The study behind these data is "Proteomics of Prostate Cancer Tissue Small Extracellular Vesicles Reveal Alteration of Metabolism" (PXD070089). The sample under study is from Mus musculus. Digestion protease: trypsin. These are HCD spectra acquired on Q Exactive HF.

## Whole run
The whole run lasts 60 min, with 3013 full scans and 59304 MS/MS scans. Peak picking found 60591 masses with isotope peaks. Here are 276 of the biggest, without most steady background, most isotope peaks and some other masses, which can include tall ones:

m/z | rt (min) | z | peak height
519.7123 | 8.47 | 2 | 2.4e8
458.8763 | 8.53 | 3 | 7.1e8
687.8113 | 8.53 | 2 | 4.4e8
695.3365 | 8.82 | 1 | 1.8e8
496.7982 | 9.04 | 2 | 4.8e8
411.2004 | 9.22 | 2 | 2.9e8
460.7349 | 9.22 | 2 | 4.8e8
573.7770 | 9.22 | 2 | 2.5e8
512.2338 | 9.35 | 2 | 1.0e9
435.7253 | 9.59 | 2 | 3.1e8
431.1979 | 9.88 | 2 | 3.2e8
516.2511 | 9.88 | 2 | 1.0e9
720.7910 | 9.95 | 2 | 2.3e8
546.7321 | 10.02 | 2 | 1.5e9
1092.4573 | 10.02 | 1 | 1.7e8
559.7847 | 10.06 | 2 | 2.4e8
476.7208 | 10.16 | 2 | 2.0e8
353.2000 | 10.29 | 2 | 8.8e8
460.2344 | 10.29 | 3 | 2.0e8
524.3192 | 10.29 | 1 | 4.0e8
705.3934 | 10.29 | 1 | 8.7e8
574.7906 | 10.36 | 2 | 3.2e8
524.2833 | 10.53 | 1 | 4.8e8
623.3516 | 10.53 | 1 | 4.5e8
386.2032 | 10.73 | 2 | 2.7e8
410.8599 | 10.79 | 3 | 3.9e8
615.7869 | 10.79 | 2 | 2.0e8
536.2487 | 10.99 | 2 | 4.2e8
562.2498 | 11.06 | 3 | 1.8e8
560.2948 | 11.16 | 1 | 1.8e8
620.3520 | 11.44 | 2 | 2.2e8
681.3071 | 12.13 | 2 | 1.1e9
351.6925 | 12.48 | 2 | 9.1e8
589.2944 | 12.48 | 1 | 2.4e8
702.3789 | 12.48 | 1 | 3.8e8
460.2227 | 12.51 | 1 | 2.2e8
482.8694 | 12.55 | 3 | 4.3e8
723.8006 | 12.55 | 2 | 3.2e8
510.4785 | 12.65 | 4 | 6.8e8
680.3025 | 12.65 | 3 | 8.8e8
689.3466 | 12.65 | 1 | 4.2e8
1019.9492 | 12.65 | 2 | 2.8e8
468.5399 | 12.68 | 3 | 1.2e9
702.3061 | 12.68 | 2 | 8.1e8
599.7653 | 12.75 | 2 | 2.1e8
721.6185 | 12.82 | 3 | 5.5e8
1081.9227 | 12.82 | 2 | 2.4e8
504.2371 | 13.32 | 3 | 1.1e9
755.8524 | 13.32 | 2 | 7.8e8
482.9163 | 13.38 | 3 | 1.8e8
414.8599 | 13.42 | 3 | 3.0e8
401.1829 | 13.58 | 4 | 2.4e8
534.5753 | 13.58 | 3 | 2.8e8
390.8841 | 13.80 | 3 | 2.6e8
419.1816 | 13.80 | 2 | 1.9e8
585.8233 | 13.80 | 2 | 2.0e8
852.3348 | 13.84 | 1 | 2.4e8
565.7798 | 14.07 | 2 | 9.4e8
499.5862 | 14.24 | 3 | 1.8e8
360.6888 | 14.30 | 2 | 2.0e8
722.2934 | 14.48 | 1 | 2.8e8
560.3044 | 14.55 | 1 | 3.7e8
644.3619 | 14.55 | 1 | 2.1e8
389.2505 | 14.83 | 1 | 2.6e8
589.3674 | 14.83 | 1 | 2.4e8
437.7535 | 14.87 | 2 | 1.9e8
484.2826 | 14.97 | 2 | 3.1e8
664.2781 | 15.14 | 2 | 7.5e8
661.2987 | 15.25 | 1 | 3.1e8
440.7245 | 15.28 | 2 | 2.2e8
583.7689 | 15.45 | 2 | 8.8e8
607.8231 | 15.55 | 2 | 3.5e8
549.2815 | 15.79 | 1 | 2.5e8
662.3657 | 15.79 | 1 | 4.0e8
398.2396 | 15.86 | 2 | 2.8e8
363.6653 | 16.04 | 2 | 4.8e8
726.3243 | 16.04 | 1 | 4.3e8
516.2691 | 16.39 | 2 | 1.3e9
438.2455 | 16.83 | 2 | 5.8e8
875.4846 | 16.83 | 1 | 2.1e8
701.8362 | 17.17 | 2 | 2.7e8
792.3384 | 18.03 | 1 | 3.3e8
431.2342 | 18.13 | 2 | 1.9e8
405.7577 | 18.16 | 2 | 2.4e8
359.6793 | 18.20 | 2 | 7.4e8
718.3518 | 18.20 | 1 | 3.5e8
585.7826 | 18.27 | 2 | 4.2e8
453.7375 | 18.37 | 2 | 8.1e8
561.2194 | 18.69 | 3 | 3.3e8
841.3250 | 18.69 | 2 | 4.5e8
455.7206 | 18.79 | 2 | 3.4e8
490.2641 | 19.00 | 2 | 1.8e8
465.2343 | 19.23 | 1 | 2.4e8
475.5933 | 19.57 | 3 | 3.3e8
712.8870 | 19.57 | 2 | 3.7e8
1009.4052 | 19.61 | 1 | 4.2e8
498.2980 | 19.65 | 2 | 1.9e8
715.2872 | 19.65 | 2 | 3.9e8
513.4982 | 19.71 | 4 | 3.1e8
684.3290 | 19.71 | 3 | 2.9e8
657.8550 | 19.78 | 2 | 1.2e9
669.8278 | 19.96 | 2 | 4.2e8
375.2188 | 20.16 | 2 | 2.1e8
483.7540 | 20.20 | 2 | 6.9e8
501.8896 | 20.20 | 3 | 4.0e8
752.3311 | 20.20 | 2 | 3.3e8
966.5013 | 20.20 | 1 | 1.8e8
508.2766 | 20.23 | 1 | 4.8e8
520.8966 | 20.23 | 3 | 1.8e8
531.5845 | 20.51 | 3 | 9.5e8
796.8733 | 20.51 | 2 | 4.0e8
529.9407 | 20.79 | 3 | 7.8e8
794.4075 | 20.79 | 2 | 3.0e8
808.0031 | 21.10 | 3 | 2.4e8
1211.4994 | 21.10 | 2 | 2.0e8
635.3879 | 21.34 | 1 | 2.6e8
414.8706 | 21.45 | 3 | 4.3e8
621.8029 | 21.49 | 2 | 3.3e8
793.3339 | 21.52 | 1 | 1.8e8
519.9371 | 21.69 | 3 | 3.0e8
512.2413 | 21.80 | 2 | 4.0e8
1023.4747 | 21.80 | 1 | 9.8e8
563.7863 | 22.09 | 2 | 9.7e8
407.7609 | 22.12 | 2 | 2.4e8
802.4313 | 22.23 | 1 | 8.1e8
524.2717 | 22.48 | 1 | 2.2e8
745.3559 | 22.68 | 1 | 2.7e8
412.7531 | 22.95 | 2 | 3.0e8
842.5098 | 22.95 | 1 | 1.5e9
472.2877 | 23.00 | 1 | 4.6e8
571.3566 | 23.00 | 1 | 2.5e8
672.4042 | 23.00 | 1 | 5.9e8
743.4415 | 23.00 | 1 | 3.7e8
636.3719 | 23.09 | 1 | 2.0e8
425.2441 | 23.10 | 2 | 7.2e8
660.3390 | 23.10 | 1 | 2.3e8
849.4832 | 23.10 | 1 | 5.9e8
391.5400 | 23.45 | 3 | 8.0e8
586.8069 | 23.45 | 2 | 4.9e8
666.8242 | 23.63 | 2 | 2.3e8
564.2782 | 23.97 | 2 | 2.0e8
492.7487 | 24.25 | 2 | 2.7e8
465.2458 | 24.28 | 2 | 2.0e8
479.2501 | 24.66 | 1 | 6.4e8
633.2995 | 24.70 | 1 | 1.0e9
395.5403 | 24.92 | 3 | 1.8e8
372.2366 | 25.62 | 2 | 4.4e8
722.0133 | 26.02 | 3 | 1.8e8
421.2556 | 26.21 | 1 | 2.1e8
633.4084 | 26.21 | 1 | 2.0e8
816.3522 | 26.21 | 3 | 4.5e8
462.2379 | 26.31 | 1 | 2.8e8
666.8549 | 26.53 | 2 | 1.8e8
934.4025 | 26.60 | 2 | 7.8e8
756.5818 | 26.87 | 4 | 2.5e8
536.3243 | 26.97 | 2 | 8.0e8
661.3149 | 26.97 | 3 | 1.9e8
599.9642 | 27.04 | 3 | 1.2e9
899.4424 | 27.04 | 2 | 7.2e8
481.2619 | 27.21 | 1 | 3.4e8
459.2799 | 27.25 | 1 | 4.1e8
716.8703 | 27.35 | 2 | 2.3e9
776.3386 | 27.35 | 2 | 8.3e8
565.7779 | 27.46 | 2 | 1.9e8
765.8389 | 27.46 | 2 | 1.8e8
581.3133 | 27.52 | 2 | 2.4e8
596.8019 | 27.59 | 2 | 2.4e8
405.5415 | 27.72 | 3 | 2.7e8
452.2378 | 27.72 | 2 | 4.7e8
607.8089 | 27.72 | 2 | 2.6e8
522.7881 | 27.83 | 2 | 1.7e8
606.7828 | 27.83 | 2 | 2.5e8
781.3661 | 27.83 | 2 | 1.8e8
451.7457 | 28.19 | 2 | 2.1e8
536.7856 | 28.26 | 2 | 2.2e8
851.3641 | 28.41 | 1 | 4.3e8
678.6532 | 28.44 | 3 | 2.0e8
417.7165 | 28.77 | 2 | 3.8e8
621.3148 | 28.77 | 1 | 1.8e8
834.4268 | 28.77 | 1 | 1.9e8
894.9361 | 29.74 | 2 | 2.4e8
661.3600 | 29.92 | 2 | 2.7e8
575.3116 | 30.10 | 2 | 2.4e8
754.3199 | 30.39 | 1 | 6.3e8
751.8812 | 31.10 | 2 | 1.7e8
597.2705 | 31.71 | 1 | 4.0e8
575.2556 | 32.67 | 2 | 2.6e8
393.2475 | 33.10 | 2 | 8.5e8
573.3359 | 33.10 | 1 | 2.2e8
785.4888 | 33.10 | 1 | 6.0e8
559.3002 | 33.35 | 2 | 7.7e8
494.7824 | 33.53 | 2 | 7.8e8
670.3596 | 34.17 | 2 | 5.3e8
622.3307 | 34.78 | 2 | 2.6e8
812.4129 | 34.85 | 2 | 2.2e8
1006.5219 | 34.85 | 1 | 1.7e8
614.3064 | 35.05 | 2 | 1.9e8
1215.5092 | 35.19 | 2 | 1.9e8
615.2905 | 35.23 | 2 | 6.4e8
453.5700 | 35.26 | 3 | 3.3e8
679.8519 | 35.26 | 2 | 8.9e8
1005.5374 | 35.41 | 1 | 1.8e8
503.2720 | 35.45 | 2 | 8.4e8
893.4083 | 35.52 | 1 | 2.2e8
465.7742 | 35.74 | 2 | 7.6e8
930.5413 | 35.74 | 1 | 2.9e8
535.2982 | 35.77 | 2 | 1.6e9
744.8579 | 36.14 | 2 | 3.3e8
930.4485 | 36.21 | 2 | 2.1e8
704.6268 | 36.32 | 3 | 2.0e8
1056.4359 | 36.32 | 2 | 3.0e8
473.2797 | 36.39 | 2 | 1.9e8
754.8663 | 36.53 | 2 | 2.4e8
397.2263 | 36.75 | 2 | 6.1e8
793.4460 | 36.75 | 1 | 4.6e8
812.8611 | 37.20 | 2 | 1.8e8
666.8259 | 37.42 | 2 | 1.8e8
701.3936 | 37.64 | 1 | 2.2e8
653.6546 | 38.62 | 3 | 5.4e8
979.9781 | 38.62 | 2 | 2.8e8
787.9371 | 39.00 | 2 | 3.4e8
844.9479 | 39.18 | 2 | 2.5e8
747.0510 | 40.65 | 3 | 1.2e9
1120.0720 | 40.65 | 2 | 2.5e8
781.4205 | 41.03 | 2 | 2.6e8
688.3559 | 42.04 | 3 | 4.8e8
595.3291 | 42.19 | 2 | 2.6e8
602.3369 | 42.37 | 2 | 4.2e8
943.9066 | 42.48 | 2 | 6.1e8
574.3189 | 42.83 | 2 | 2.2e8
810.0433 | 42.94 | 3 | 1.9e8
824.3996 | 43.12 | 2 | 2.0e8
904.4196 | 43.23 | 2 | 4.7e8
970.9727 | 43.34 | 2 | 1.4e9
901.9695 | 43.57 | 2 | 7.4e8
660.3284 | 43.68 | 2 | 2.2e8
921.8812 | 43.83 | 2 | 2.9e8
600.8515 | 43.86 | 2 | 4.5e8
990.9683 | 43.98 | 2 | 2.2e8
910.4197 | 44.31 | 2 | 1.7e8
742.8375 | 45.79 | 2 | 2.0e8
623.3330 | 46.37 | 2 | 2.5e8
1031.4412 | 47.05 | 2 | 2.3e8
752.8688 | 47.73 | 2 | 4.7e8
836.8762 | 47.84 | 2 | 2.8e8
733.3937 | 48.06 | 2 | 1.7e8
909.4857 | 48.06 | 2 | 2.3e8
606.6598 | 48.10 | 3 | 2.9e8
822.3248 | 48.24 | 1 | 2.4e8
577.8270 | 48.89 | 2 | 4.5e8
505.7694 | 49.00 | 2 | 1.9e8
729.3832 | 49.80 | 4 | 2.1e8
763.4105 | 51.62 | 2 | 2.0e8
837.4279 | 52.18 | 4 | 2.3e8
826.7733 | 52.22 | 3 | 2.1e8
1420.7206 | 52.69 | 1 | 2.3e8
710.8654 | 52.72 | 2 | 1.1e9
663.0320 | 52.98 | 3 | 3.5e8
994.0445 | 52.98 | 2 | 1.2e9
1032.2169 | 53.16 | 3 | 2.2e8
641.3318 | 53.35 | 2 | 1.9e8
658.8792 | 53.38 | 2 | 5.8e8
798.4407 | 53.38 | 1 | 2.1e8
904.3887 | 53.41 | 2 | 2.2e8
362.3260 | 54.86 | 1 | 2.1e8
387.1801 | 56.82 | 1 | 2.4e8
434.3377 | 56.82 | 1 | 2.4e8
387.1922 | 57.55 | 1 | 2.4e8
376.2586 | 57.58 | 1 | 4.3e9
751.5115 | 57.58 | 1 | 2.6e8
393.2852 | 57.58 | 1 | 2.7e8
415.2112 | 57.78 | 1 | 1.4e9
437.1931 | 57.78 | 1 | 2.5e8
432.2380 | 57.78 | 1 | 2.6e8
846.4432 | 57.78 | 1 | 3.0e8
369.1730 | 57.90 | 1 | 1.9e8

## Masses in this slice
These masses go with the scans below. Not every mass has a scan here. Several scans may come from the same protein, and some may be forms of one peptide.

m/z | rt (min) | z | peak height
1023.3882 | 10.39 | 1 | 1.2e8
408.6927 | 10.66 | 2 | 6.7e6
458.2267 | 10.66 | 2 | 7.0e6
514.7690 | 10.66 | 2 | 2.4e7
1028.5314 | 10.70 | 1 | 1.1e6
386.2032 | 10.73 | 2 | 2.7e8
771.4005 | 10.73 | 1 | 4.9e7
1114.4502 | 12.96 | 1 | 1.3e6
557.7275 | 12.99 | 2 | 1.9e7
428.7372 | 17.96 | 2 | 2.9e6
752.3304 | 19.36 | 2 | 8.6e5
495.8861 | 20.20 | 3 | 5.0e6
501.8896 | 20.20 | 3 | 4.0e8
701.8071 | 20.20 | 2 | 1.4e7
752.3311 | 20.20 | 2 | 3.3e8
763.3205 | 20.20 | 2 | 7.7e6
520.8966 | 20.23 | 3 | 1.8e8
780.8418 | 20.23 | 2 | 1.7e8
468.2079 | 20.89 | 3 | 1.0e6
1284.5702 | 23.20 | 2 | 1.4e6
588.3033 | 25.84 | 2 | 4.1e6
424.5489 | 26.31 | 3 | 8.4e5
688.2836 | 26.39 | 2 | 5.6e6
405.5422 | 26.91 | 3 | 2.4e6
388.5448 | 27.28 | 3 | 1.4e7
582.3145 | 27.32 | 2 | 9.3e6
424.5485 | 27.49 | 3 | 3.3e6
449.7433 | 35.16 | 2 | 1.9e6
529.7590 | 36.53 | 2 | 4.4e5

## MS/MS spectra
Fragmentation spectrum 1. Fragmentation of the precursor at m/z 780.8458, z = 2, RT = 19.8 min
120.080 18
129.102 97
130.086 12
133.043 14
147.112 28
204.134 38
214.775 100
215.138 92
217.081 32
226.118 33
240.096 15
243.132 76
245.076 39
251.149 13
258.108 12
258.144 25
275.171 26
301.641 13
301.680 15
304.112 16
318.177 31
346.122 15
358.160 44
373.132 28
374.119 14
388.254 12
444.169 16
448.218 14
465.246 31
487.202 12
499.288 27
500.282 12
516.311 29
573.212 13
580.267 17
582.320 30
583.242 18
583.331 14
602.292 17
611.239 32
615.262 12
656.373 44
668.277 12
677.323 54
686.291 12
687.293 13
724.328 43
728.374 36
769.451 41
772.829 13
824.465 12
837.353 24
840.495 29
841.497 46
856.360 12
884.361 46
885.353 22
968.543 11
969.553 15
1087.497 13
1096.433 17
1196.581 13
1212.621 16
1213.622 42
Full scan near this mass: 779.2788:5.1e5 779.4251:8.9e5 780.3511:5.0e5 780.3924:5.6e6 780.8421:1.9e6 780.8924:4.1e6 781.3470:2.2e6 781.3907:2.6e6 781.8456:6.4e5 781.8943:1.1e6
Peptide: not identified

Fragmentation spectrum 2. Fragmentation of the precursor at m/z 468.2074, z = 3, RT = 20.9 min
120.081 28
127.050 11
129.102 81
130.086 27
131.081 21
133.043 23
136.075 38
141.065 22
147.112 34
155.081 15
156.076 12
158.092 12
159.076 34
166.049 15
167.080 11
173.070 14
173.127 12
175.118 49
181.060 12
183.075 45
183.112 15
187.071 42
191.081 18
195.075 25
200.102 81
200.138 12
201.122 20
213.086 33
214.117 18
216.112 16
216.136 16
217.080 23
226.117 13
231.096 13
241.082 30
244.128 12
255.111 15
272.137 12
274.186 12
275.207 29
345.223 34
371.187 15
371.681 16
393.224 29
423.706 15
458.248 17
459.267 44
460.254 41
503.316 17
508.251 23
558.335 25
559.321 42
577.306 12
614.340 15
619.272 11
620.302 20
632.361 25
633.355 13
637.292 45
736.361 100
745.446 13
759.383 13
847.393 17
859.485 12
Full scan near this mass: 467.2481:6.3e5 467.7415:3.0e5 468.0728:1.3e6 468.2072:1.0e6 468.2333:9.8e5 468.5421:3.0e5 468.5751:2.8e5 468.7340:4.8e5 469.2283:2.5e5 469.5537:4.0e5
Peptide: DEQHLC[+57.0215]PDFNK
Confidence: 55%
Not ruled out: none of these, 45%
Protein: Mucin-2 (Fcgbpl1, E9PVG8), if the peptide is right
Ion assignments:
m/z 129.102: y1-H2O
m/z 147.112: y1
m/z 120.081: imm F
m/z 130.086: y1-NH3
m/z 133.043: imm C(cam)
m/z 217.080: a2
m/z 131.081: y2 2+
m/z 620.302: y5
m/z 244.128: y2-NH3

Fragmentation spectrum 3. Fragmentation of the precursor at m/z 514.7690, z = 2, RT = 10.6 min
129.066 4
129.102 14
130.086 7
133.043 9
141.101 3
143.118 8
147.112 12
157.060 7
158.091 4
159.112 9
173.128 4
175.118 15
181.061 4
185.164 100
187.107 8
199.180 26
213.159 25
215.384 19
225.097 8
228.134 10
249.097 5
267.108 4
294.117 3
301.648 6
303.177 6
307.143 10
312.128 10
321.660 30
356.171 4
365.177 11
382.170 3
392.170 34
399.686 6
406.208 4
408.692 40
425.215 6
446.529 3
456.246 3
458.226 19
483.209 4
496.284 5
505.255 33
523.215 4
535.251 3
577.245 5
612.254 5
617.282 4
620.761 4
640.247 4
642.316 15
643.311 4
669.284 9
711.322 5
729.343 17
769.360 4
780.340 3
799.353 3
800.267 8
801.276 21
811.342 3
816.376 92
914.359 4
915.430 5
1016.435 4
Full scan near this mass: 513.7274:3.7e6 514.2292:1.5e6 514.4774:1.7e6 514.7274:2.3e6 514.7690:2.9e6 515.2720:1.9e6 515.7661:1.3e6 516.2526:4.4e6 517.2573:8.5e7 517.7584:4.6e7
Peptide: LVSSHLGC[+57.0215]R
Confidence: 99%
Not ruled out: none close
Protein: Mucin-2 (Fcgbpl1, E9PVG8)
Ion assignments:
m/z 185.164: a2
m/z 816.376: y7
m/z 408.692: y7 2+
m/z 392.170: y3
m/z 505.255: y4
m/z 321.660: y5 2+
m/z 213.159: b2
m/z 458.226: y8 2+
m/z 729.343: y6
m/z 642.316: y5
m/z 175.118: y1
m/z 365.177: y6 2+
m/z 312.128: SSH internal
m/z 133.043: imm C(cam)
m/z 159.112: VS-CO internal
m/z 187.107: VS internal
m/z 225.097: SH internal
m/z 425.215: SSHL internal
m/z 399.686: y7-H2O 2+
m/z 356.171: y6-H2O 2+
m/z 158.091: y1-NH3
m/z 799.353: y7-NH3
m/z 294.117: SSH-H2O internal

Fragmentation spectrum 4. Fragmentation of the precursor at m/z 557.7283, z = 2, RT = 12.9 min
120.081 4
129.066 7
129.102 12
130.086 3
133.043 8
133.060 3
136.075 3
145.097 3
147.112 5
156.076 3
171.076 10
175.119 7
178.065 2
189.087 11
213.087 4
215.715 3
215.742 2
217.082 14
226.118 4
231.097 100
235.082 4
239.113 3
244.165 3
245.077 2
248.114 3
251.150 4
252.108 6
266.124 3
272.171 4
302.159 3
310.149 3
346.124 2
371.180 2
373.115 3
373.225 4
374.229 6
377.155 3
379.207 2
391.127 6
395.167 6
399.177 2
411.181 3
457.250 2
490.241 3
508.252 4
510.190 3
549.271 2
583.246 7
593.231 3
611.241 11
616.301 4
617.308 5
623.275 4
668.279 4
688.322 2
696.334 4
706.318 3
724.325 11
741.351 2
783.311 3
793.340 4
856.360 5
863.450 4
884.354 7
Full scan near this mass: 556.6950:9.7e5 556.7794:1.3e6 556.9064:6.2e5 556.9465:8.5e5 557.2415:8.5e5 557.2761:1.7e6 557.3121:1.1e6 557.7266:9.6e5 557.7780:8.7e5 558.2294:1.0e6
Peptide: TDEQHLC[+57.0215]PD
Confidence: 98%
Not ruled out: none close
Protein: Mucin-2 (Fcgbpl1, E9PVG8)
Ion assignments:
m/z 231.097: y2
m/z 217.082: b2
m/z 724.325: b6
m/z 189.087: a2
m/z 611.241: b5
m/z 133.043: imm C(cam)
m/z 583.246: a5
m/z 884.354: b7
m/z 391.127: y3
m/z 395.167: EQH internal
m/z 856.360: a7
m/z 251.150: HL internal
m/z 508.252: EQHL internal
m/z 696.334: a6
m/z 213.087: y2-H2O
m/z 377.155: EQH-H2O internal
m/z 266.124: QH internal
m/z 593.231: b5-H2O
m/z 373.115: y3-H2O
m/z 706.318: b6-H2O
m/z 411.181: HLC[+57.0215] internal
m/z 510.190: DEQH internal
m/z 346.124: b3
m/z 379.207: QHL internal
m/z 245.077: DE internal

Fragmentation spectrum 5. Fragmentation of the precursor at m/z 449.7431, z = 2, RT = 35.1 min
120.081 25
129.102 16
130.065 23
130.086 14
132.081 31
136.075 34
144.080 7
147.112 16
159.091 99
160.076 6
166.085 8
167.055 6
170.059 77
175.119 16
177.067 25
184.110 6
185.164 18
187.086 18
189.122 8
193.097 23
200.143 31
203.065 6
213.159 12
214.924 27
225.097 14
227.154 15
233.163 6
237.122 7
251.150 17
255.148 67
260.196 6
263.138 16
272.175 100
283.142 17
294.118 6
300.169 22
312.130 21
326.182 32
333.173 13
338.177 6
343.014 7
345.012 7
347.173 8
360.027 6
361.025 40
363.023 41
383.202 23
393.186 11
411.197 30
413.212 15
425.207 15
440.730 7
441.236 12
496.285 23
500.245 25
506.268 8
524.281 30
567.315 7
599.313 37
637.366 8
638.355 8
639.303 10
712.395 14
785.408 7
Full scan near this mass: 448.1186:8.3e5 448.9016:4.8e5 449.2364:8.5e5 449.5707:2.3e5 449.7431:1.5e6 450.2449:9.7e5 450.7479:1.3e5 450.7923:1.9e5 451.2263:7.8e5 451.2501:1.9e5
Peptide: WLVSSHLG
Confidence: 95%
Not ruled out: none close
Protein: Mucin-2 (Fcgbpl1, E9PVG8)
Ion assignments:
m/z 272.175: a2
m/z 159.091: imm W
m/z 599.313: y6
m/z 326.182: y3
m/z 411.197: VSSH internal
m/z 500.245: y5
m/z 300.169: b2
m/z 312.130: SSH internal
m/z 413.212: y4
m/z 712.395: y7
m/z 189.122: y2
m/z 440.730: precursor-H2O 2+
m/z 294.118: SSH-H2O internal

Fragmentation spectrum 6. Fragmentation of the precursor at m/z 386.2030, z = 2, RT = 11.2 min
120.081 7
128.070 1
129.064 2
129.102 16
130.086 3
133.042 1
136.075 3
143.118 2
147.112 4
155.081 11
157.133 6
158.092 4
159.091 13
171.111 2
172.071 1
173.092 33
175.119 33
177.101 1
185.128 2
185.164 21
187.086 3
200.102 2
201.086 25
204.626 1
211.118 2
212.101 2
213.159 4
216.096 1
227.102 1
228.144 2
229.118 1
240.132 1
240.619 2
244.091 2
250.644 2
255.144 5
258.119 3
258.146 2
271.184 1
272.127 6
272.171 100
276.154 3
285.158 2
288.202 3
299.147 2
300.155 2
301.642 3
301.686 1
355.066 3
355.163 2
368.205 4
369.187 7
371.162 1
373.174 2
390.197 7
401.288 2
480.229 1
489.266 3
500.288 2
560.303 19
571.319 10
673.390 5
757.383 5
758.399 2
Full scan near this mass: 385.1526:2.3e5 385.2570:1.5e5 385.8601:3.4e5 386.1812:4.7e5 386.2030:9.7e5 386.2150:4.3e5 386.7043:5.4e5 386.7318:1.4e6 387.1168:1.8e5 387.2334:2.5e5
Peptide: AEAIDPR
Confidence: 85%
Not ruled out: none of these, 15%
Protein: Mucin-2 (Fcgbpl1, E9PVG8)
Ion assignments:
m/z 272.171: y2
m/z 175.119: y1
m/z 173.092: a2
m/z 201.086: b2
m/z 571.319: y5
m/z 369.187: y3-H2O
m/z 157.133: AI-CO internal
m/z 255.144: y2-NH3
m/z 158.092: y1-NH3
m/z 185.128: AI internal
m/z 300.155: AID internal
m/z 250.644: y4 2+
m/z 229.118: ID internal

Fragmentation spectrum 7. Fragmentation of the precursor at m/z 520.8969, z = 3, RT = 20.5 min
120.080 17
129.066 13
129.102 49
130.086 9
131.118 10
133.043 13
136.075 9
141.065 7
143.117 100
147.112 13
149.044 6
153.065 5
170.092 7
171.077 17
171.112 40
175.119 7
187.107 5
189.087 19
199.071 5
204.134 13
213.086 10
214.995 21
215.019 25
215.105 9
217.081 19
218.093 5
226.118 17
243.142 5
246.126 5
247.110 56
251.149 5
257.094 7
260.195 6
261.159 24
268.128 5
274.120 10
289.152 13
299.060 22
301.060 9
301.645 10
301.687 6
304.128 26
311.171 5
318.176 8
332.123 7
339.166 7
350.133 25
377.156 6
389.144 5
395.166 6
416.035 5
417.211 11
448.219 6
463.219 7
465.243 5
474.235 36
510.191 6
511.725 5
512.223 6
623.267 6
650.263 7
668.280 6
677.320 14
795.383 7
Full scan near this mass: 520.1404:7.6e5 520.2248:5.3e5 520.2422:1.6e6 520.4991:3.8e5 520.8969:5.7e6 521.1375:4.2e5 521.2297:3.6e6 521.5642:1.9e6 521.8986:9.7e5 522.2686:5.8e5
Peptide: unidentified

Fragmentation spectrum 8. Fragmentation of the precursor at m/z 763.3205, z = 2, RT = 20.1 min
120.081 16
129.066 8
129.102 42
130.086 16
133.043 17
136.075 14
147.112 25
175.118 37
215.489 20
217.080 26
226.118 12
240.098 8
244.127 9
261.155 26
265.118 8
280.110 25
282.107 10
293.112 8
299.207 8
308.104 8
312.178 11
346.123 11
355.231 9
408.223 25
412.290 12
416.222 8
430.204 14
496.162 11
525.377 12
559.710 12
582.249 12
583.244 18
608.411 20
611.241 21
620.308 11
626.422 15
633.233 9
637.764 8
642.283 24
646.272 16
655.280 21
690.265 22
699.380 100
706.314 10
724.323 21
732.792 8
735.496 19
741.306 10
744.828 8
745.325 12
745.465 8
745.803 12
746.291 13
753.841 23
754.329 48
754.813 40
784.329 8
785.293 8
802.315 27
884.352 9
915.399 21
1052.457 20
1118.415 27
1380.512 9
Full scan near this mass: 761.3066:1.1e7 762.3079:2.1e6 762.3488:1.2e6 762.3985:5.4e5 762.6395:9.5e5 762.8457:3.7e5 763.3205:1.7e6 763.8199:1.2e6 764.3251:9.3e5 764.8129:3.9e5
Compared with scan 4, this peptide measures about 411.18 Da heavier. The peaks in common include that scan's b2, b3, b5, b6 and b7. Moved by the same mass: that scan's y2 to 642.283 (y5 here), y3 to 802.315 (y6 here).
Peptide: TDEQHLC[+57.0215]PDFNK, carrying a sodium ion in place of a proton (+21.982 Da) at an undetermined site
Confidence: 90%
Not ruled out: none close
Protein: Mucin-2 (Fcgbpl1, E9PVG8)
Ion assignments:
m/z 129.102: y1-H2O
m/z 1118.415: b9
m/z 802.315: y6
m/z 261.155: y2
m/z 217.080: b2
m/z 147.112: y1
m/z 408.223: y3
m/z 642.283: y5
m/z 690.265: b11 2+
m/z 655.280: y10 2+
m/z 915.399: y7
m/z 611.241: b5
m/z 724.323: b6
m/z 1052.457: y8
m/z 583.244: a5
m/z 133.043: imm C(cam)
m/z 130.086: y1-NH3
m/z 120.081: imm F
m/z 646.272: y10-H2O 2+
m/z 582.249: y9-NH3 2+
m/z 559.710: b9 2+
m/z 346.123: b3
m/z 706.314: b6-H2O
m/z 884.352: b7
m/z 244.127: y2-NH3
m/z 785.293: y6-NH3

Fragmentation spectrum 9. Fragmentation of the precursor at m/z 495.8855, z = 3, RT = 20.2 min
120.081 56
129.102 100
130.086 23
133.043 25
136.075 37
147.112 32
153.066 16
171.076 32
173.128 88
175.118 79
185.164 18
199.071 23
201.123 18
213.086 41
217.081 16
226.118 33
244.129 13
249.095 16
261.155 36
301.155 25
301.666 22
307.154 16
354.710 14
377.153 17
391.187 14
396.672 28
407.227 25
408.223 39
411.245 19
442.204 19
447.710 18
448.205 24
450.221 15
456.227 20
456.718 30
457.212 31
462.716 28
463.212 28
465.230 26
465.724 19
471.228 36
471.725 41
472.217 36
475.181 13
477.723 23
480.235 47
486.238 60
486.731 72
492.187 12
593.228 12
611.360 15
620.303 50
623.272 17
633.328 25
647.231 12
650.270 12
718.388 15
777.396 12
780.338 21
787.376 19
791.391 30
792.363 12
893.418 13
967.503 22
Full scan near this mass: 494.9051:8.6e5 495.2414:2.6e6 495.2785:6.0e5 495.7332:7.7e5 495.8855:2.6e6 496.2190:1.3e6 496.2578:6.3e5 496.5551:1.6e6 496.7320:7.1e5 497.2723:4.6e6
Relative to scan 8, the neutral mass is about 39.99 Da lighter. Recurring here: scan 8's b2, y1, y2 and y3.
Peptide: TDE[-18.0106]QHLC[+57.0215]PDFNK
Confidence: 55%
Not ruled out: T[-18.0106]DEQHLC[+57.0215]PDFNK, 15%; TD[-18.0106]EQHLC[+57.0215]PDFNK, 15%; none of these, 15%
Protein: Mucin-2 (Fcgbpl1, E9PVG8)
Ion assignments (top candidate):
m/z 129.102: y1-H2O
m/z 120.081: imm F
m/z 620.303: y5
m/z 408.223: y3
m/z 261.155: y2
m/z 147.112: y1
m/z 133.043: imm C(cam)
m/z 199.071: b2-H2O
m/z 130.086: y1-NH3
m/z 780.338: y6
m/z 217.081: b2
m/z 244.129: y2-NH3
m/z 893.418: y7
m/z 593.228: b5

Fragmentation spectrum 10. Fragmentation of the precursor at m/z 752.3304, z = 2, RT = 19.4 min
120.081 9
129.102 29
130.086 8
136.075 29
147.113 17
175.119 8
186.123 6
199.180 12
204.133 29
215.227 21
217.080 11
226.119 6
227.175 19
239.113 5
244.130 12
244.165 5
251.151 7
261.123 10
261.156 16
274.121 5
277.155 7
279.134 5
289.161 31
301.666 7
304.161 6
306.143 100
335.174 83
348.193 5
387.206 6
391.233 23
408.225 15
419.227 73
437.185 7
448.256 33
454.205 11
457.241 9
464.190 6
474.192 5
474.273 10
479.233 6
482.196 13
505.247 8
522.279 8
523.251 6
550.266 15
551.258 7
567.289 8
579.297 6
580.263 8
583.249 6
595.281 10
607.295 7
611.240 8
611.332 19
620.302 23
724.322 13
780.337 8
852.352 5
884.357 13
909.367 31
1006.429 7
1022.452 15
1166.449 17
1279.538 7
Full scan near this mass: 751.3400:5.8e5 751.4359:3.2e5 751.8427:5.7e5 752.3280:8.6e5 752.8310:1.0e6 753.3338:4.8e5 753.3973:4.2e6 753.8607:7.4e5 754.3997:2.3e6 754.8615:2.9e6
Against scan 8, this peptide measures about 21.98 Da lighter. Shared peaks include that scan's b2, b5, b6, b7, y1, y2 and y3. Moved by the same mass: that scan's y5 to 620.302, y6 to 780.337.
Peptide: TDEQHLC[+57.0215]PDFNK
Confidence: 99%
Not ruled out: none close
Protein: Mucin-2 (Fcgbpl1, E9PVG8)
Ion assignments:
m/z 129.102: y1-H2O
m/z 620.302: y5
m/z 147.113: y1
m/z 261.156: y2
m/z 408.225: y3
m/z 724.322: b6
m/z 884.357: b7
m/z 482.196: b8-H2O 2+
m/z 244.130: y2-NH3
m/z 217.080: b2
m/z 120.081: imm F
m/z 130.086: y1-NH3
m/z 505.247: y4-H2O
m/z 611.240: b5
m/z 780.337: y6
m/z 523.251: y4
m/z 583.249: a5
m/z 474.192: b4

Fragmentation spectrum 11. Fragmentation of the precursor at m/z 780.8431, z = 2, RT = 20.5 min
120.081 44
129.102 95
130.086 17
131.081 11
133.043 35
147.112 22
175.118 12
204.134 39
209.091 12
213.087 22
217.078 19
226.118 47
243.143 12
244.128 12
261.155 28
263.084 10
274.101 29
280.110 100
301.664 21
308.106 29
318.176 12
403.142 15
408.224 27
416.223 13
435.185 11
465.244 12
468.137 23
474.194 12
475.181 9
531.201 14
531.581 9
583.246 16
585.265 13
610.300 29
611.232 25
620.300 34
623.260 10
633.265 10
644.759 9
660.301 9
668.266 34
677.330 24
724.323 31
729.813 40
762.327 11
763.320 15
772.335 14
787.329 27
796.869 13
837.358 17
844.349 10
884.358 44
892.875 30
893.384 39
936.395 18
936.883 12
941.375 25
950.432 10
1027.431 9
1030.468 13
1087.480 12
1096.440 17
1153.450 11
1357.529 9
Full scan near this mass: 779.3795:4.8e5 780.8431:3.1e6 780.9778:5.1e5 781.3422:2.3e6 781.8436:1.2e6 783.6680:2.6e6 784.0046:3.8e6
Peptide: TD[+57.0215]EQHLC[+57.0215]PDFNK
Confidence: 30%
Not ruled out: TDEQHLC[+57.0215]PD[+57.0215]FNK, 30%; TDE[+57.0215]QHLC[+57.0215]PDFNK, 10%; none of these, 30%
Protein: Mucin-2 (Fcgbpl1, E9PVG8), if the peptide is right
Ion assignments (top candidate):
m/z 129.102: y1-H2O
m/z 120.081: imm F
m/z 133.043: imm C(cam)
m/z 620.300: y5
m/z 668.266: b5
m/z 274.101: b2
m/z 261.155: y2
m/z 408.224: y3
m/z 941.375: b7
m/z 147.112: y1
m/z 130.086: y1-NH3
m/z 763.320: b6-H2O
m/z 403.142: b3
m/z 772.335: precursor-NH3 2+
m/z 531.201: b4
m/z 1030.468: y8
m/z 474.194: PDFN internal
m/z 243.143: y2-H2O
m/z 244.128: y2-NH3
m/z 1153.450: b9
m/z 762.327: y6-H2O

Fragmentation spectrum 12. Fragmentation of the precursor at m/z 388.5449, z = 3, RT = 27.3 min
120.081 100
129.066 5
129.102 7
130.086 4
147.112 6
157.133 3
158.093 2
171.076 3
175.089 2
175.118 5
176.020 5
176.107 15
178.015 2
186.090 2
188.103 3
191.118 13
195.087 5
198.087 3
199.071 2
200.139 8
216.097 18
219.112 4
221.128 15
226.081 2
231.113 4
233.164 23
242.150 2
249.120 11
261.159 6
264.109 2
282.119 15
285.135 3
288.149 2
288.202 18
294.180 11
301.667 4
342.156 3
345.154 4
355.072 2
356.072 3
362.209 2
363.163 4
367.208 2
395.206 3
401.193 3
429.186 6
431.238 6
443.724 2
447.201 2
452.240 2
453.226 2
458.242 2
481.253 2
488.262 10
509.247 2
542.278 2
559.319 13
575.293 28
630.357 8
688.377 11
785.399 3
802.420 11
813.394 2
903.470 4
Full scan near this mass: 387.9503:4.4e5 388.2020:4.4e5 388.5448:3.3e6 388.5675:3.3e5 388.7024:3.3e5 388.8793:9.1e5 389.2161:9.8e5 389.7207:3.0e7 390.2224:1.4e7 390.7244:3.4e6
Peptide: IFTNISGHFK
Confidence: 99%
Not ruled out: none close
Protein: Mucin-2 (Fcgbpl1, E9PVG8)
Ion assignments:
m/z 120.081: imm F
m/z 575.293: y5
m/z 233.164: a2
m/z 216.097: TN internal
m/z 282.119: SGH internal
m/z 802.420: y7
m/z 294.180: y2
m/z 688.377: y6
m/z 488.262: y4
m/z 129.102: y1-H2O
m/z 261.159: b2
m/z 147.112: y1
m/z 431.238: y3
m/z 429.186: SGHF internal
m/z 195.087: GH internal
m/z 903.470: y8
m/z 363.163: FTN internal
m/z 130.086: y1-NH3
m/z 345.154: FTN-H2O internal
m/z 342.156: GHF internal
m/z 785.399: y7-NH3
m/z 395.206: ISGH internal
m/z 285.135: HF internal
m/z 188.103: TN-CO internal
m/z 198.087: TN-H2O internal
m/z 264.109: SGH-H2O internal
m/z 458.242: b4-H2O
m/z 452.240: y8 2+
m/z 443.724: y8-NH3 2+
m/z 362.209: b3
m/z 288.149: y5 2+

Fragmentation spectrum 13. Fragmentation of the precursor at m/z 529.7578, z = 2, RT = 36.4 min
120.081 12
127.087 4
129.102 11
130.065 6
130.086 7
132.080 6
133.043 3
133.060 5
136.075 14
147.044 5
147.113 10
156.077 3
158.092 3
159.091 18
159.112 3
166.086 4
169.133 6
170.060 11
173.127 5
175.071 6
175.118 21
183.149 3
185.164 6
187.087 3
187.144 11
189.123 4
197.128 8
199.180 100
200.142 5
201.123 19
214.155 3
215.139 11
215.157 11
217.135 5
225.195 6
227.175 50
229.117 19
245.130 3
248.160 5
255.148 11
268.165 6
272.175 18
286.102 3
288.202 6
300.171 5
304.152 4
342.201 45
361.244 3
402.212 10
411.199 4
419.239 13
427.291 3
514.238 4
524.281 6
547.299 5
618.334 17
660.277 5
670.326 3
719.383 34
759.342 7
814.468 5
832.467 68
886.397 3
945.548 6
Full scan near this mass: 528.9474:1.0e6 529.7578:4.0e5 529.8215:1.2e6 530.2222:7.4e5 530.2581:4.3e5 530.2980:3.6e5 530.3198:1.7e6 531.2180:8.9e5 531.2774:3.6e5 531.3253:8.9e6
Peptide: unassigned

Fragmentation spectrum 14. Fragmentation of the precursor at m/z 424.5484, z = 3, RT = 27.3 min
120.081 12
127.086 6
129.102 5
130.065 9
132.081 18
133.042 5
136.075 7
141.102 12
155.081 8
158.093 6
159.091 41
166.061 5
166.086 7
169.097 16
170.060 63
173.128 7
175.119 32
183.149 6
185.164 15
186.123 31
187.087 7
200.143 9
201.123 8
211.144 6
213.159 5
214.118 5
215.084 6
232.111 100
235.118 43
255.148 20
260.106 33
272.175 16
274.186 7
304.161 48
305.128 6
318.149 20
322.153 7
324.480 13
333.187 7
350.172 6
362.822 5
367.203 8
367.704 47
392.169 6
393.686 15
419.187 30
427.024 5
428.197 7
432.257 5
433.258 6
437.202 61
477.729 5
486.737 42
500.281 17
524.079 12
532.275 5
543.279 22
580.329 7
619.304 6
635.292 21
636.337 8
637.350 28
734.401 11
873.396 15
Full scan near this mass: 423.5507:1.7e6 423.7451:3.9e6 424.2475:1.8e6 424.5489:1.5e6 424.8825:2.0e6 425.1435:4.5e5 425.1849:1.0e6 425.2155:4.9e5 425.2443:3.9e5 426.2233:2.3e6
Relative to scan 3, the neutral mass is about 243.10 Da heavier. Shared peaks include scan 3's y1 and y3. Shifted by that mass, divided by the ion's charge: scan 3's y6 2+ to 486.737 (y8 2+ here).
Peptide: WLVSSH[+57.0215]LGC[+57.0215]R
Confidence: 75%
Not ruled out: none of these, 25%
Protein: Mucin-2 (Fcgbpl1, E9PVG8), if the peptide is right
Ion assignments:
m/z 437.202: y7 2+
m/z 486.737: y8 2+
m/z 159.091: imm W
m/z 175.119: y1
m/z 543.279: y9 2+
m/z 272.175: a2
m/z 393.686: y6 2+
m/z 873.396: y7
m/z 428.197: y7-H2O 2+
m/z 392.169: y3
m/z 350.172: y5 2+
m/z 158.093: y1-NH3
m/z 477.729: y8-H2O 2+
m/z 133.042: imm C(cam)

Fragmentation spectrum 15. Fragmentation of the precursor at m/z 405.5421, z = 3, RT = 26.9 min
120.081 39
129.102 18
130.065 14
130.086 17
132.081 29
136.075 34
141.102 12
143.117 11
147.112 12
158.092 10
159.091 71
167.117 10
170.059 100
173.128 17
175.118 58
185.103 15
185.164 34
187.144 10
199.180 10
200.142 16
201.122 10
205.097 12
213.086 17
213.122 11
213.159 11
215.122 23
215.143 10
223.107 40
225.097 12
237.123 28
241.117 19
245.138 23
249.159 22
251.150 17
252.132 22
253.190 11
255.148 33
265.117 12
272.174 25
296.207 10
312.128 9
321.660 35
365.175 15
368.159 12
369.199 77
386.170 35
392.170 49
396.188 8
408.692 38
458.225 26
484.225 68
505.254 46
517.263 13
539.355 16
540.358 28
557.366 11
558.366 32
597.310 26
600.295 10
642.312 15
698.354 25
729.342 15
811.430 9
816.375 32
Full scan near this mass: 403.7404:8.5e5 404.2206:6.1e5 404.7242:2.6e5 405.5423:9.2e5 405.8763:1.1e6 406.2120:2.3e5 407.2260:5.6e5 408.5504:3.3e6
Against scan 3, this peptide measures about 186.08 Da heavier. The peaks in common include scan 3's y4, y5, y5 2+, y6, y6 2+, y7, y7 2+ and y8 2+.
Peptide: WLVSSHLGC[+57.0215]R
Confidence: 99%
Not ruled out: none close
Protein: Mucin-2 (Fcgbpl1, E9PVG8)
Ion assignments:
m/z 159.091: imm W
m/z 175.118: y1
m/z 392.170: y3
m/z 505.254: y4
m/z 408.692: y7 2+
m/z 321.660: y5 2+
m/z 816.375: y7
m/z 458.225: y8 2+
m/z 272.174: a2
m/z 642.312: y5
m/z 365.175: y6 2+
m/z 729.342: y6
m/z 158.092: y1-NH3
m/z 312.128: SSH internal

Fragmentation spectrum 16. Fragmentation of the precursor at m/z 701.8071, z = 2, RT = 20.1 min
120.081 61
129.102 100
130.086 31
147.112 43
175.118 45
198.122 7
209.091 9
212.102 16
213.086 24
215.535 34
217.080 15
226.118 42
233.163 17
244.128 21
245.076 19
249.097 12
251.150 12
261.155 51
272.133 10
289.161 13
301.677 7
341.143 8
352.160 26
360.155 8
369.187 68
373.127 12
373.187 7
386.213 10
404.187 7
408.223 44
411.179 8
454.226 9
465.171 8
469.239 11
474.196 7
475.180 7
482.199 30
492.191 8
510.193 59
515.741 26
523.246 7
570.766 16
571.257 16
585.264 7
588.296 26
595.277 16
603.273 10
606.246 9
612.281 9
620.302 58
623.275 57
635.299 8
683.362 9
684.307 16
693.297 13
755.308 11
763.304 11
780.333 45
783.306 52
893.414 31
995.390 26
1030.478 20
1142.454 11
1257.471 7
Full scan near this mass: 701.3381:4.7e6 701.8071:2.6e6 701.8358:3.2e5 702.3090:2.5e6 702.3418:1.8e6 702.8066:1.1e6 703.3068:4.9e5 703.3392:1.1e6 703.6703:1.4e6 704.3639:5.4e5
Against scan 10, the neutral mass is about 101.05 Da lighter. Recurring here: scan 10's y1, y2, y3, y4, y5 and y6. Moved by the same mass: scan 10's b5 to 510.193 (b4 here), b6 to 623.275 (b5 here), b7 to 783.306 (b6 here).
Peptide: DEQHLC[+57.0215]PDFNK
Confidence: 99%
Not ruled out: none close
Protein: Mucin-2 (Fcgbpl1, E9PVG8)
Ion assignments:
m/z 129.102: y1-H2O
m/z 120.081: imm F
m/z 510.193: b4
m/z 620.302: y5
m/z 623.275: b5
m/z 783.306: b6
m/z 261.155: y2
m/z 780.333: y6
m/z 408.223: y3
m/z 147.112: y1
m/z 130.086: y1-NH3
m/z 893.414: y7
m/z 482.199: a4
m/z 995.390: b8
m/z 515.741: y8 2+
m/z 213.086: PD internal
m/z 244.128: y2-NH3
m/z 1030.478: y8
m/z 245.076: b2
m/z 571.257: y9-NH3 2+
m/z 595.277: a5
m/z 570.766: y9-H2O 2+
m/z 217.080: a2
m/z 693.297: precursor-NH3 2+
m/z 251.150: HL internal
m/z 1142.454: b9
m/z 763.304: y6-NH3
m/z 755.308: a6
m/z 603.273: y5-NH3
m/z 606.246: b5-NH3
m/z 411.179: HLC[+57.0215] internal
m/z 360.155: PDF internal
m/z 474.196: PDFN internal
m/z 523.246: y4

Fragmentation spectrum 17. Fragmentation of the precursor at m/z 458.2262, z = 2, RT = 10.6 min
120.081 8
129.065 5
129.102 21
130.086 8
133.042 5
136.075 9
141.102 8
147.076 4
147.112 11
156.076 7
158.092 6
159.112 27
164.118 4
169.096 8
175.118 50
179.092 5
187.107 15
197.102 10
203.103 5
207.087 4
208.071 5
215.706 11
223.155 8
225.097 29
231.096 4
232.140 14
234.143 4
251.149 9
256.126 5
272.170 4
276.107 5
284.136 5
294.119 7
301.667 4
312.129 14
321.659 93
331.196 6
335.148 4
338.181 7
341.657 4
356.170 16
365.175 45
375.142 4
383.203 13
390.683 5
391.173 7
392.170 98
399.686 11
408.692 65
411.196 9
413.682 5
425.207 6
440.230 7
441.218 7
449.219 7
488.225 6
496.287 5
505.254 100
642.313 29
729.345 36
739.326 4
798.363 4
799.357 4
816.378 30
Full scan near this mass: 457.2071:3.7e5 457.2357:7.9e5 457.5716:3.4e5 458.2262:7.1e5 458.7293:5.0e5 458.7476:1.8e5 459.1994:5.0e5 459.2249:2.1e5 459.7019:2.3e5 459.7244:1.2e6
Compared with scan 3, the neutral mass is about 113.09 Da lighter. The two peak together, so the shorter may have broken off the longer in the ion source. The peaks in common include scan 3's y3, y4, y5, y5 2+, y6, y6 2+, y7 and y7 2+.
Peptide: VSSHLGC[+57.0215]R
Confidence: 99%
Not ruled out: none close
Protein: Mucin-2 (Fcgbpl1, E9PVG8)
Ion assignments:
m/z 505.254: y4
m/z 392.170: y3
m/z 321.659: y5 2+
m/z 408.692: y7 2+
m/z 175.118: y1
m/z 365.175: y6 2+
m/z 729.345: y6
m/z 816.378: y7
m/z 225.097: SH internal
m/z 642.313: y5
m/z 159.112: a2
m/z 356.170: y6-H2O 2+
m/z 187.107: b2
m/z 312.129: SSH internal
m/z 383.203: a4
m/z 399.686: y7-H2O 2+
m/z 197.102: SH-CO internal
m/z 411.196: b4
m/z 251.149: HL internal
m/z 169.096: b2-H2O
m/z 223.155: HL-CO internal
m/z 294.119: SSH-H2O internal
m/z 338.181: SHL internal
m/z 449.219: precursor-H2O 2+
m/z 158.092: y1-NH3
m/z 488.225: y4-NH3
m/z 133.042: imm C(cam)
m/z 256.126: b3-H2O
m/z 335.148: y2
m/z 207.087: SH-H2O internal
m/z 375.142: y3-NH3
m/z 798.363: y7-H2O

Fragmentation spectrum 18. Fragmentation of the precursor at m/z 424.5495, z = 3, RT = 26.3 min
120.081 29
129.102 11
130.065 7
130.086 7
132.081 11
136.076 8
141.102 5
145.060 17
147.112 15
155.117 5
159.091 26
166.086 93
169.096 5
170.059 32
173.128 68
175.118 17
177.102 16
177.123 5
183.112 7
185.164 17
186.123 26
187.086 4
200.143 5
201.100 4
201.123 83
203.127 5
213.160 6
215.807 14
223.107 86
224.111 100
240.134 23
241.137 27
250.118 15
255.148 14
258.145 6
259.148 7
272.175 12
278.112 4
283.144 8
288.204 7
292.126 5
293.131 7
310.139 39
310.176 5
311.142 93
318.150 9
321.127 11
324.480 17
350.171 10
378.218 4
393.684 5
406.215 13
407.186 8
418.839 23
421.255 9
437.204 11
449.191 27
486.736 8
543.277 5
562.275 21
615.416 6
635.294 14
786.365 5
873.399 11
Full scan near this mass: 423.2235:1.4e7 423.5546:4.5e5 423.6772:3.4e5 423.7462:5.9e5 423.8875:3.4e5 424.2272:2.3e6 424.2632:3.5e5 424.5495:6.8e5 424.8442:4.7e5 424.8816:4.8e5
Peptide: unknown

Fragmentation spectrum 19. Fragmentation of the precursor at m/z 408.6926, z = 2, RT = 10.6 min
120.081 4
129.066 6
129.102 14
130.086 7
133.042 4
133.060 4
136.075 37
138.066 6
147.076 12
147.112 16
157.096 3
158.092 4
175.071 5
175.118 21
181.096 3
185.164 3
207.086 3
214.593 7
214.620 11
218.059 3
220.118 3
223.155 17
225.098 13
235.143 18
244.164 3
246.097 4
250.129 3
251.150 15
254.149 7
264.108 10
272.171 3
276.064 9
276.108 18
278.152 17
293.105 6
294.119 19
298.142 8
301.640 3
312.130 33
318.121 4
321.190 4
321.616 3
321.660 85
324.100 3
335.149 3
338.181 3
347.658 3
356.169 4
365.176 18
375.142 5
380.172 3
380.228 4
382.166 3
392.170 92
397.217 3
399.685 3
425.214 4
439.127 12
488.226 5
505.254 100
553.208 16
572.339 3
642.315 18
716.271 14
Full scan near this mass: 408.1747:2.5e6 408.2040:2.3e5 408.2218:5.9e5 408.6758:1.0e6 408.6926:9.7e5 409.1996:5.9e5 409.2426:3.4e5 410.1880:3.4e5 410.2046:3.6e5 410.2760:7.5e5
Compared with scan 17, the neutral mass is about 99.07 Da lighter. The two peak together, so the shorter may have broken off the longer in the ion source. Shared peaks include scan 17's y1, y2, y3, y4, y5, y5 2+ and y6 2+. Shifted by that mass: that scan's b4 to 312.130 (b3 here).
Peptide: SSHLGC[+57.0215]R
Confidence: 99%
Not ruled out: none close
Protein: Mucin-2 (Fcgbpl1, E9PVG8)
Ion assignments:
m/z 505.254: y4
m/z 392.170: y3
m/z 321.660: y5 2+
m/z 312.130: b3
m/z 175.118: y1
m/z 294.119: b3-H2O
m/z 642.315: y5
m/z 365.176: y6 2+
m/z 223.155: HL-CO internal
m/z 251.150: HL internal
m/z 225.098: SH internal
m/z 147.076: a2
m/z 175.071: b2
m/z 375.142: y3-NH3
m/z 488.226: y4-NH3
m/z 318.121: y2-NH3
m/z 158.092: y1-NH3
m/z 425.214: b4
m/z 133.042: imm C(cam)
m/z 356.169: y6-H2O 2+
m/z 207.086: SH-H2O internal
m/z 338.181: SHL internal
m/z 399.685: precursor-H2O 2+
m/z 218.059: GC[+57.0215] internal
m/z 397.217: a4
m/z 335.149: y2

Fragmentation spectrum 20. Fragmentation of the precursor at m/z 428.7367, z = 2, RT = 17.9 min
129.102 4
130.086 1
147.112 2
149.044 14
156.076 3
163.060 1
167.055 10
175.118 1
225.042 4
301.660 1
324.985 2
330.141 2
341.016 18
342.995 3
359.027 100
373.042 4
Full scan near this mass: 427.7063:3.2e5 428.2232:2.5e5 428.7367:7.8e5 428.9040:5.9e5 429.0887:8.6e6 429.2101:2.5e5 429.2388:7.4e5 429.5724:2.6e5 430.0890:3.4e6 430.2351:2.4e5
Peptide: KWLVSSH
Confidence: 30%
Not ruled out: none of these, 70%
Protein: Mucin-2 (Fcgbpl1, E9PVG8), if the peptide is right
Ion assignments:
m/z 156.076: y1
m/z 330.141: y3

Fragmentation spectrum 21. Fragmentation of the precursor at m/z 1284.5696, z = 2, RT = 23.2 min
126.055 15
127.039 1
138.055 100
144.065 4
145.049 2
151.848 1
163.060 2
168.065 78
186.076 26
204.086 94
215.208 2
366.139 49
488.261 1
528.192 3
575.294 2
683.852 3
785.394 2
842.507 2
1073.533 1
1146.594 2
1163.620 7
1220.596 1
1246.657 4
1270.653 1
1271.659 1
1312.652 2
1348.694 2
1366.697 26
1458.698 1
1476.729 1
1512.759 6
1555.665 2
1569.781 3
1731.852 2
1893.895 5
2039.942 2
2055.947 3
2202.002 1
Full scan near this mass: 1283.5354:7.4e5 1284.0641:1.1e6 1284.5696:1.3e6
Peptide: IFTN[+1403.5073]ISGHFK with an M+1 precursor
Confidence: 90%
Not ruled out: none close
Protein: Mucin-2 (Fcgbpl1, E9PVG8)
Ion assignments:
m/z 138.055: HexNAc fragment oxonium
m/z 204.086: HexNAc oxonium
m/z 168.065: HexNAc-2H2O oxonium
m/z 366.139: HexHexNAc oxonium
m/z 1366.697: Y1
m/z 186.076: HexNAc-H2O oxonium
m/z 1163.620: Y0
m/z 1512.759: Y1+Fuc
m/z 1893.895: Y4
m/z 144.065: HexNAc fragment oxonium
m/z 1569.781: Y2
m/z 2055.947: Y5
m/z 683.852: Y1 2+
m/z 528.192: Hex2HexNAc oxonium
m/z 575.294: y5
m/z 1731.852: Y3
m/z 785.394: y7-NH3
m/z 488.261: y4

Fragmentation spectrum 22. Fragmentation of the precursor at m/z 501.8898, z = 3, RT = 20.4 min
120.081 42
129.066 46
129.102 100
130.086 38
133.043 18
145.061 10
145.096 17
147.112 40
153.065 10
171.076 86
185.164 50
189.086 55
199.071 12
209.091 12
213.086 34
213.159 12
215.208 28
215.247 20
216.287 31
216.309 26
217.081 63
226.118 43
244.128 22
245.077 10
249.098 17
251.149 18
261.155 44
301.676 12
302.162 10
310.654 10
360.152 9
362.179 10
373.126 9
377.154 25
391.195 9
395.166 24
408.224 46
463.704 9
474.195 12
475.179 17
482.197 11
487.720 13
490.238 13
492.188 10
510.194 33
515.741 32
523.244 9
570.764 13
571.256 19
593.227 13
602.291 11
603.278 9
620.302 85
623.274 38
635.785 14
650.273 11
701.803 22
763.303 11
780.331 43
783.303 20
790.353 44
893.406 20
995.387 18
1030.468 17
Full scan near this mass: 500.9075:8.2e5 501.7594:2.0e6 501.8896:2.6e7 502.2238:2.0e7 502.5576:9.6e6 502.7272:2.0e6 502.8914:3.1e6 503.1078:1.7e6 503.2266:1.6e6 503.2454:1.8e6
Same neutral mass as scan 10, at another charge. Shared peaks include scan 10's b2, y1, y2, y3, y4, y5 and y6.
Peptide: TDEQHLC[+57.0215]PDFNK
Confidence: 99%
Not ruled out: none close
Protein: Mucin-2 (Fcgbpl1, E9PVG8)
Ion assignments:
m/z 129.102: y1-H2O
m/z 620.302: y5
m/z 217.081: b2
m/z 189.086: a2
m/z 408.224: y3
m/z 261.155: y2
m/z 780.331: y6
m/z 120.081: imm F
m/z 147.112: y1
m/z 130.086: y1-NH3
m/z 213.086: PD internal
m/z 510.194: DEQH internal
m/z 515.741: y8 2+
m/z 377.154: EQH-H2O internal
m/z 395.166: EQH internal
m/z 701.803: y11 2+
m/z 244.128: y2-NH3
m/z 893.406: y7
m/z 571.256: y9-NH3 2+
m/z 251.149: HL internal
m/z 133.043: imm C(cam)
m/z 1030.468: y8
m/z 635.785: y10-NH3 2+
m/z 593.227: b5-H2O
m/z 570.764: y9-H2O 2+
m/z 474.195: PDFN internal
m/z 199.071: b2-H2O
m/z 763.303: y6-NH3
m/z 482.197: b8-H2O 2+
m/z 602.291: y5-H2O
m/z 245.077: DE internal
m/z 310.654: y5 2+
m/z 603.278: y5-NH3
m/z 360.152: PDF internal
m/z 523.244: y4
m/z 391.195: y3-NH3

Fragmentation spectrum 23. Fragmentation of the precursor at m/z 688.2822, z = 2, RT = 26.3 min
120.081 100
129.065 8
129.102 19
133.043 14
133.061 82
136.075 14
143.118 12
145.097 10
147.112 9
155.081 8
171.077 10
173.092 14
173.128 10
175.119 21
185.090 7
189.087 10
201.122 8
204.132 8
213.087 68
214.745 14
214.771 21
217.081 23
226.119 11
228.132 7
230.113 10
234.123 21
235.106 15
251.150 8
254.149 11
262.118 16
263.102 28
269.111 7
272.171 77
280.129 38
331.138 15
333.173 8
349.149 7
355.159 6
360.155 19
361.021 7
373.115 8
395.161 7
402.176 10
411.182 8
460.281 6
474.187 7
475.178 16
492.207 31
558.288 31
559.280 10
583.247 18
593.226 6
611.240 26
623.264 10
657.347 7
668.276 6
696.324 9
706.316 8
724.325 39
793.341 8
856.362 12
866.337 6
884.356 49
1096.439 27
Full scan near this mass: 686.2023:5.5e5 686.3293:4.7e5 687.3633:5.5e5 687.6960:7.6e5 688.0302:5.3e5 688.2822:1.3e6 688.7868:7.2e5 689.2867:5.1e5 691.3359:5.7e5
Against scan 10, the neutral mass is about 128.10 Da lighter. Recurring here: scan 10's b2, b4, b5, b6 and b7. Shifted by that mass: scan 10's y2 to 133.061 (y1 here), y3 to 280.129 (y2 here), y5 to 492.207 (y4 here).
Peptide: TDEQHLC[+57.0215]PDFN
Confidence: 99%
Not ruled out: none close
Protein: Mucin-2 (Fcgbpl1, E9PVG8)
Ion assignments:
m/z 120.081: imm F
m/z 133.061: y1
m/z 213.087: PD internal
m/z 884.356: b7
m/z 724.325: b6
m/z 280.129: y2
m/z 492.207: y4
m/z 263.102: y2-NH3
m/z 1096.439: b9
m/z 611.240: b5
m/z 217.081: b2
m/z 360.155: PDF internal
m/z 583.247: a5
m/z 262.118: y2-H2O
m/z 475.178: y4-NH3
m/z 133.043: imm C(cam)
m/z 856.362: a7
m/z 189.087: a2
m/z 411.182: HLC[+57.0215] internal
m/z 251.150: HL internal
m/z 706.316: b6-H2O
m/z 373.115: C[+57.0215]PD internal
m/z 185.090: PD-CO internal
m/z 474.187: b4
m/z 593.226: b5-H2O
m/z 866.337: b7-H2O

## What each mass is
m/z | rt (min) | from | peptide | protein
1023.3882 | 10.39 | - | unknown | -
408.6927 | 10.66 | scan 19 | SSHLGC[+57.0215]R | Fcgbpl1
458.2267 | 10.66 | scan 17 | VSSHLGC[+57.0215]R | Fcgbpl1
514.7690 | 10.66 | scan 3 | LVSSHLGC[+57.0215]R | Fcgbpl1
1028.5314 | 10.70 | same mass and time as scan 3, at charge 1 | LVSSHLGC[+57.0215]R | Fcgbpl1
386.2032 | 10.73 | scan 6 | AEAIDPR | Fcgbpl1
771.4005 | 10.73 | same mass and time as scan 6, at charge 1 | AEAIDPR | Fcgbpl1
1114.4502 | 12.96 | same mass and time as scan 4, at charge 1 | TDEQHLC[+57.0215]PD | Fcgbpl1
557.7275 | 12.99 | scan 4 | TDEQHLC[+57.0215]PD | Fcgbpl1
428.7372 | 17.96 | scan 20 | KWLVSSH (only a guess) | Fcgbpl1, if the peptide is right
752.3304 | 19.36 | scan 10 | TDEQHLC[+57.0215]PDFNK | Fcgbpl1
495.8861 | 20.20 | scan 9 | TDE[-18.0106]QHLC[+57.0215]PDFNK (site uncertain) | Fcgbpl1
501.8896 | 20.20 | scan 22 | TDEQHLC[+57.0215]PDFNK | Fcgbpl1
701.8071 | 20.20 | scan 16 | DEQHLC[+57.0215]PDFNK | Fcgbpl1
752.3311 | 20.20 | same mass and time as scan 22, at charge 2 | TDEQHLC[+57.0215]PDFNK | Fcgbpl1
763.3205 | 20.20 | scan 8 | TDEQHLC[+57.0215]PDFNK with a sodium ion in place of a proton (+21.982 Da) (unlocalised) | Fcgbpl1
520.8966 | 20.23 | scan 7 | unknown | -
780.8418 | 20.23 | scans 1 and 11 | TD[+57.0215]EQHLC[+57.0215]PDFNK (only a guess) | Fcgbpl1, if the peptide is right
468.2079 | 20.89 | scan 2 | DEQHLC[+57.0215]PDFNK (uncertain) | Fcgbpl1, if the peptide is right
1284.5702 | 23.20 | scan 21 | IFTN[+1403.5073]ISGHFK with an M+1 precursor | Fcgbpl1
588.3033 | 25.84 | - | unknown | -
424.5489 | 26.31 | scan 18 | unknown | -
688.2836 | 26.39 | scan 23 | TDEQHLC[+57.0215]PDFN | Fcgbpl1
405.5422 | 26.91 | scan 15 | WLVSSHLGC[+57.0215]R | Fcgbpl1
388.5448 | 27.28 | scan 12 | IFTNISGHFK | Fcgbpl1
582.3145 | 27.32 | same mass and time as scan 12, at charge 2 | IFTNISGHFK | Fcgbpl1
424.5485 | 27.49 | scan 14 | WLVSSH[+57.0215]LGC[+57.0215]R (uncertain) | Fcgbpl1, if the peptide is right
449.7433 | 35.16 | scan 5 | WLVSSHLG | Fcgbpl1
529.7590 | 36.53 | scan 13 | unknown | -

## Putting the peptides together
- Scans 3, 4, 5, 6, 8, 9, 10, 12, 15, 16, 17, 19, 21, 22 and 23: 11 peptides of Mucin-2 (Fcgbpl1, E9PVG8). These scans cover residues 604-610, 616-637 and 649-658 of its 2581 residues. Scans 2, 11, 14 and 20 may belong here too.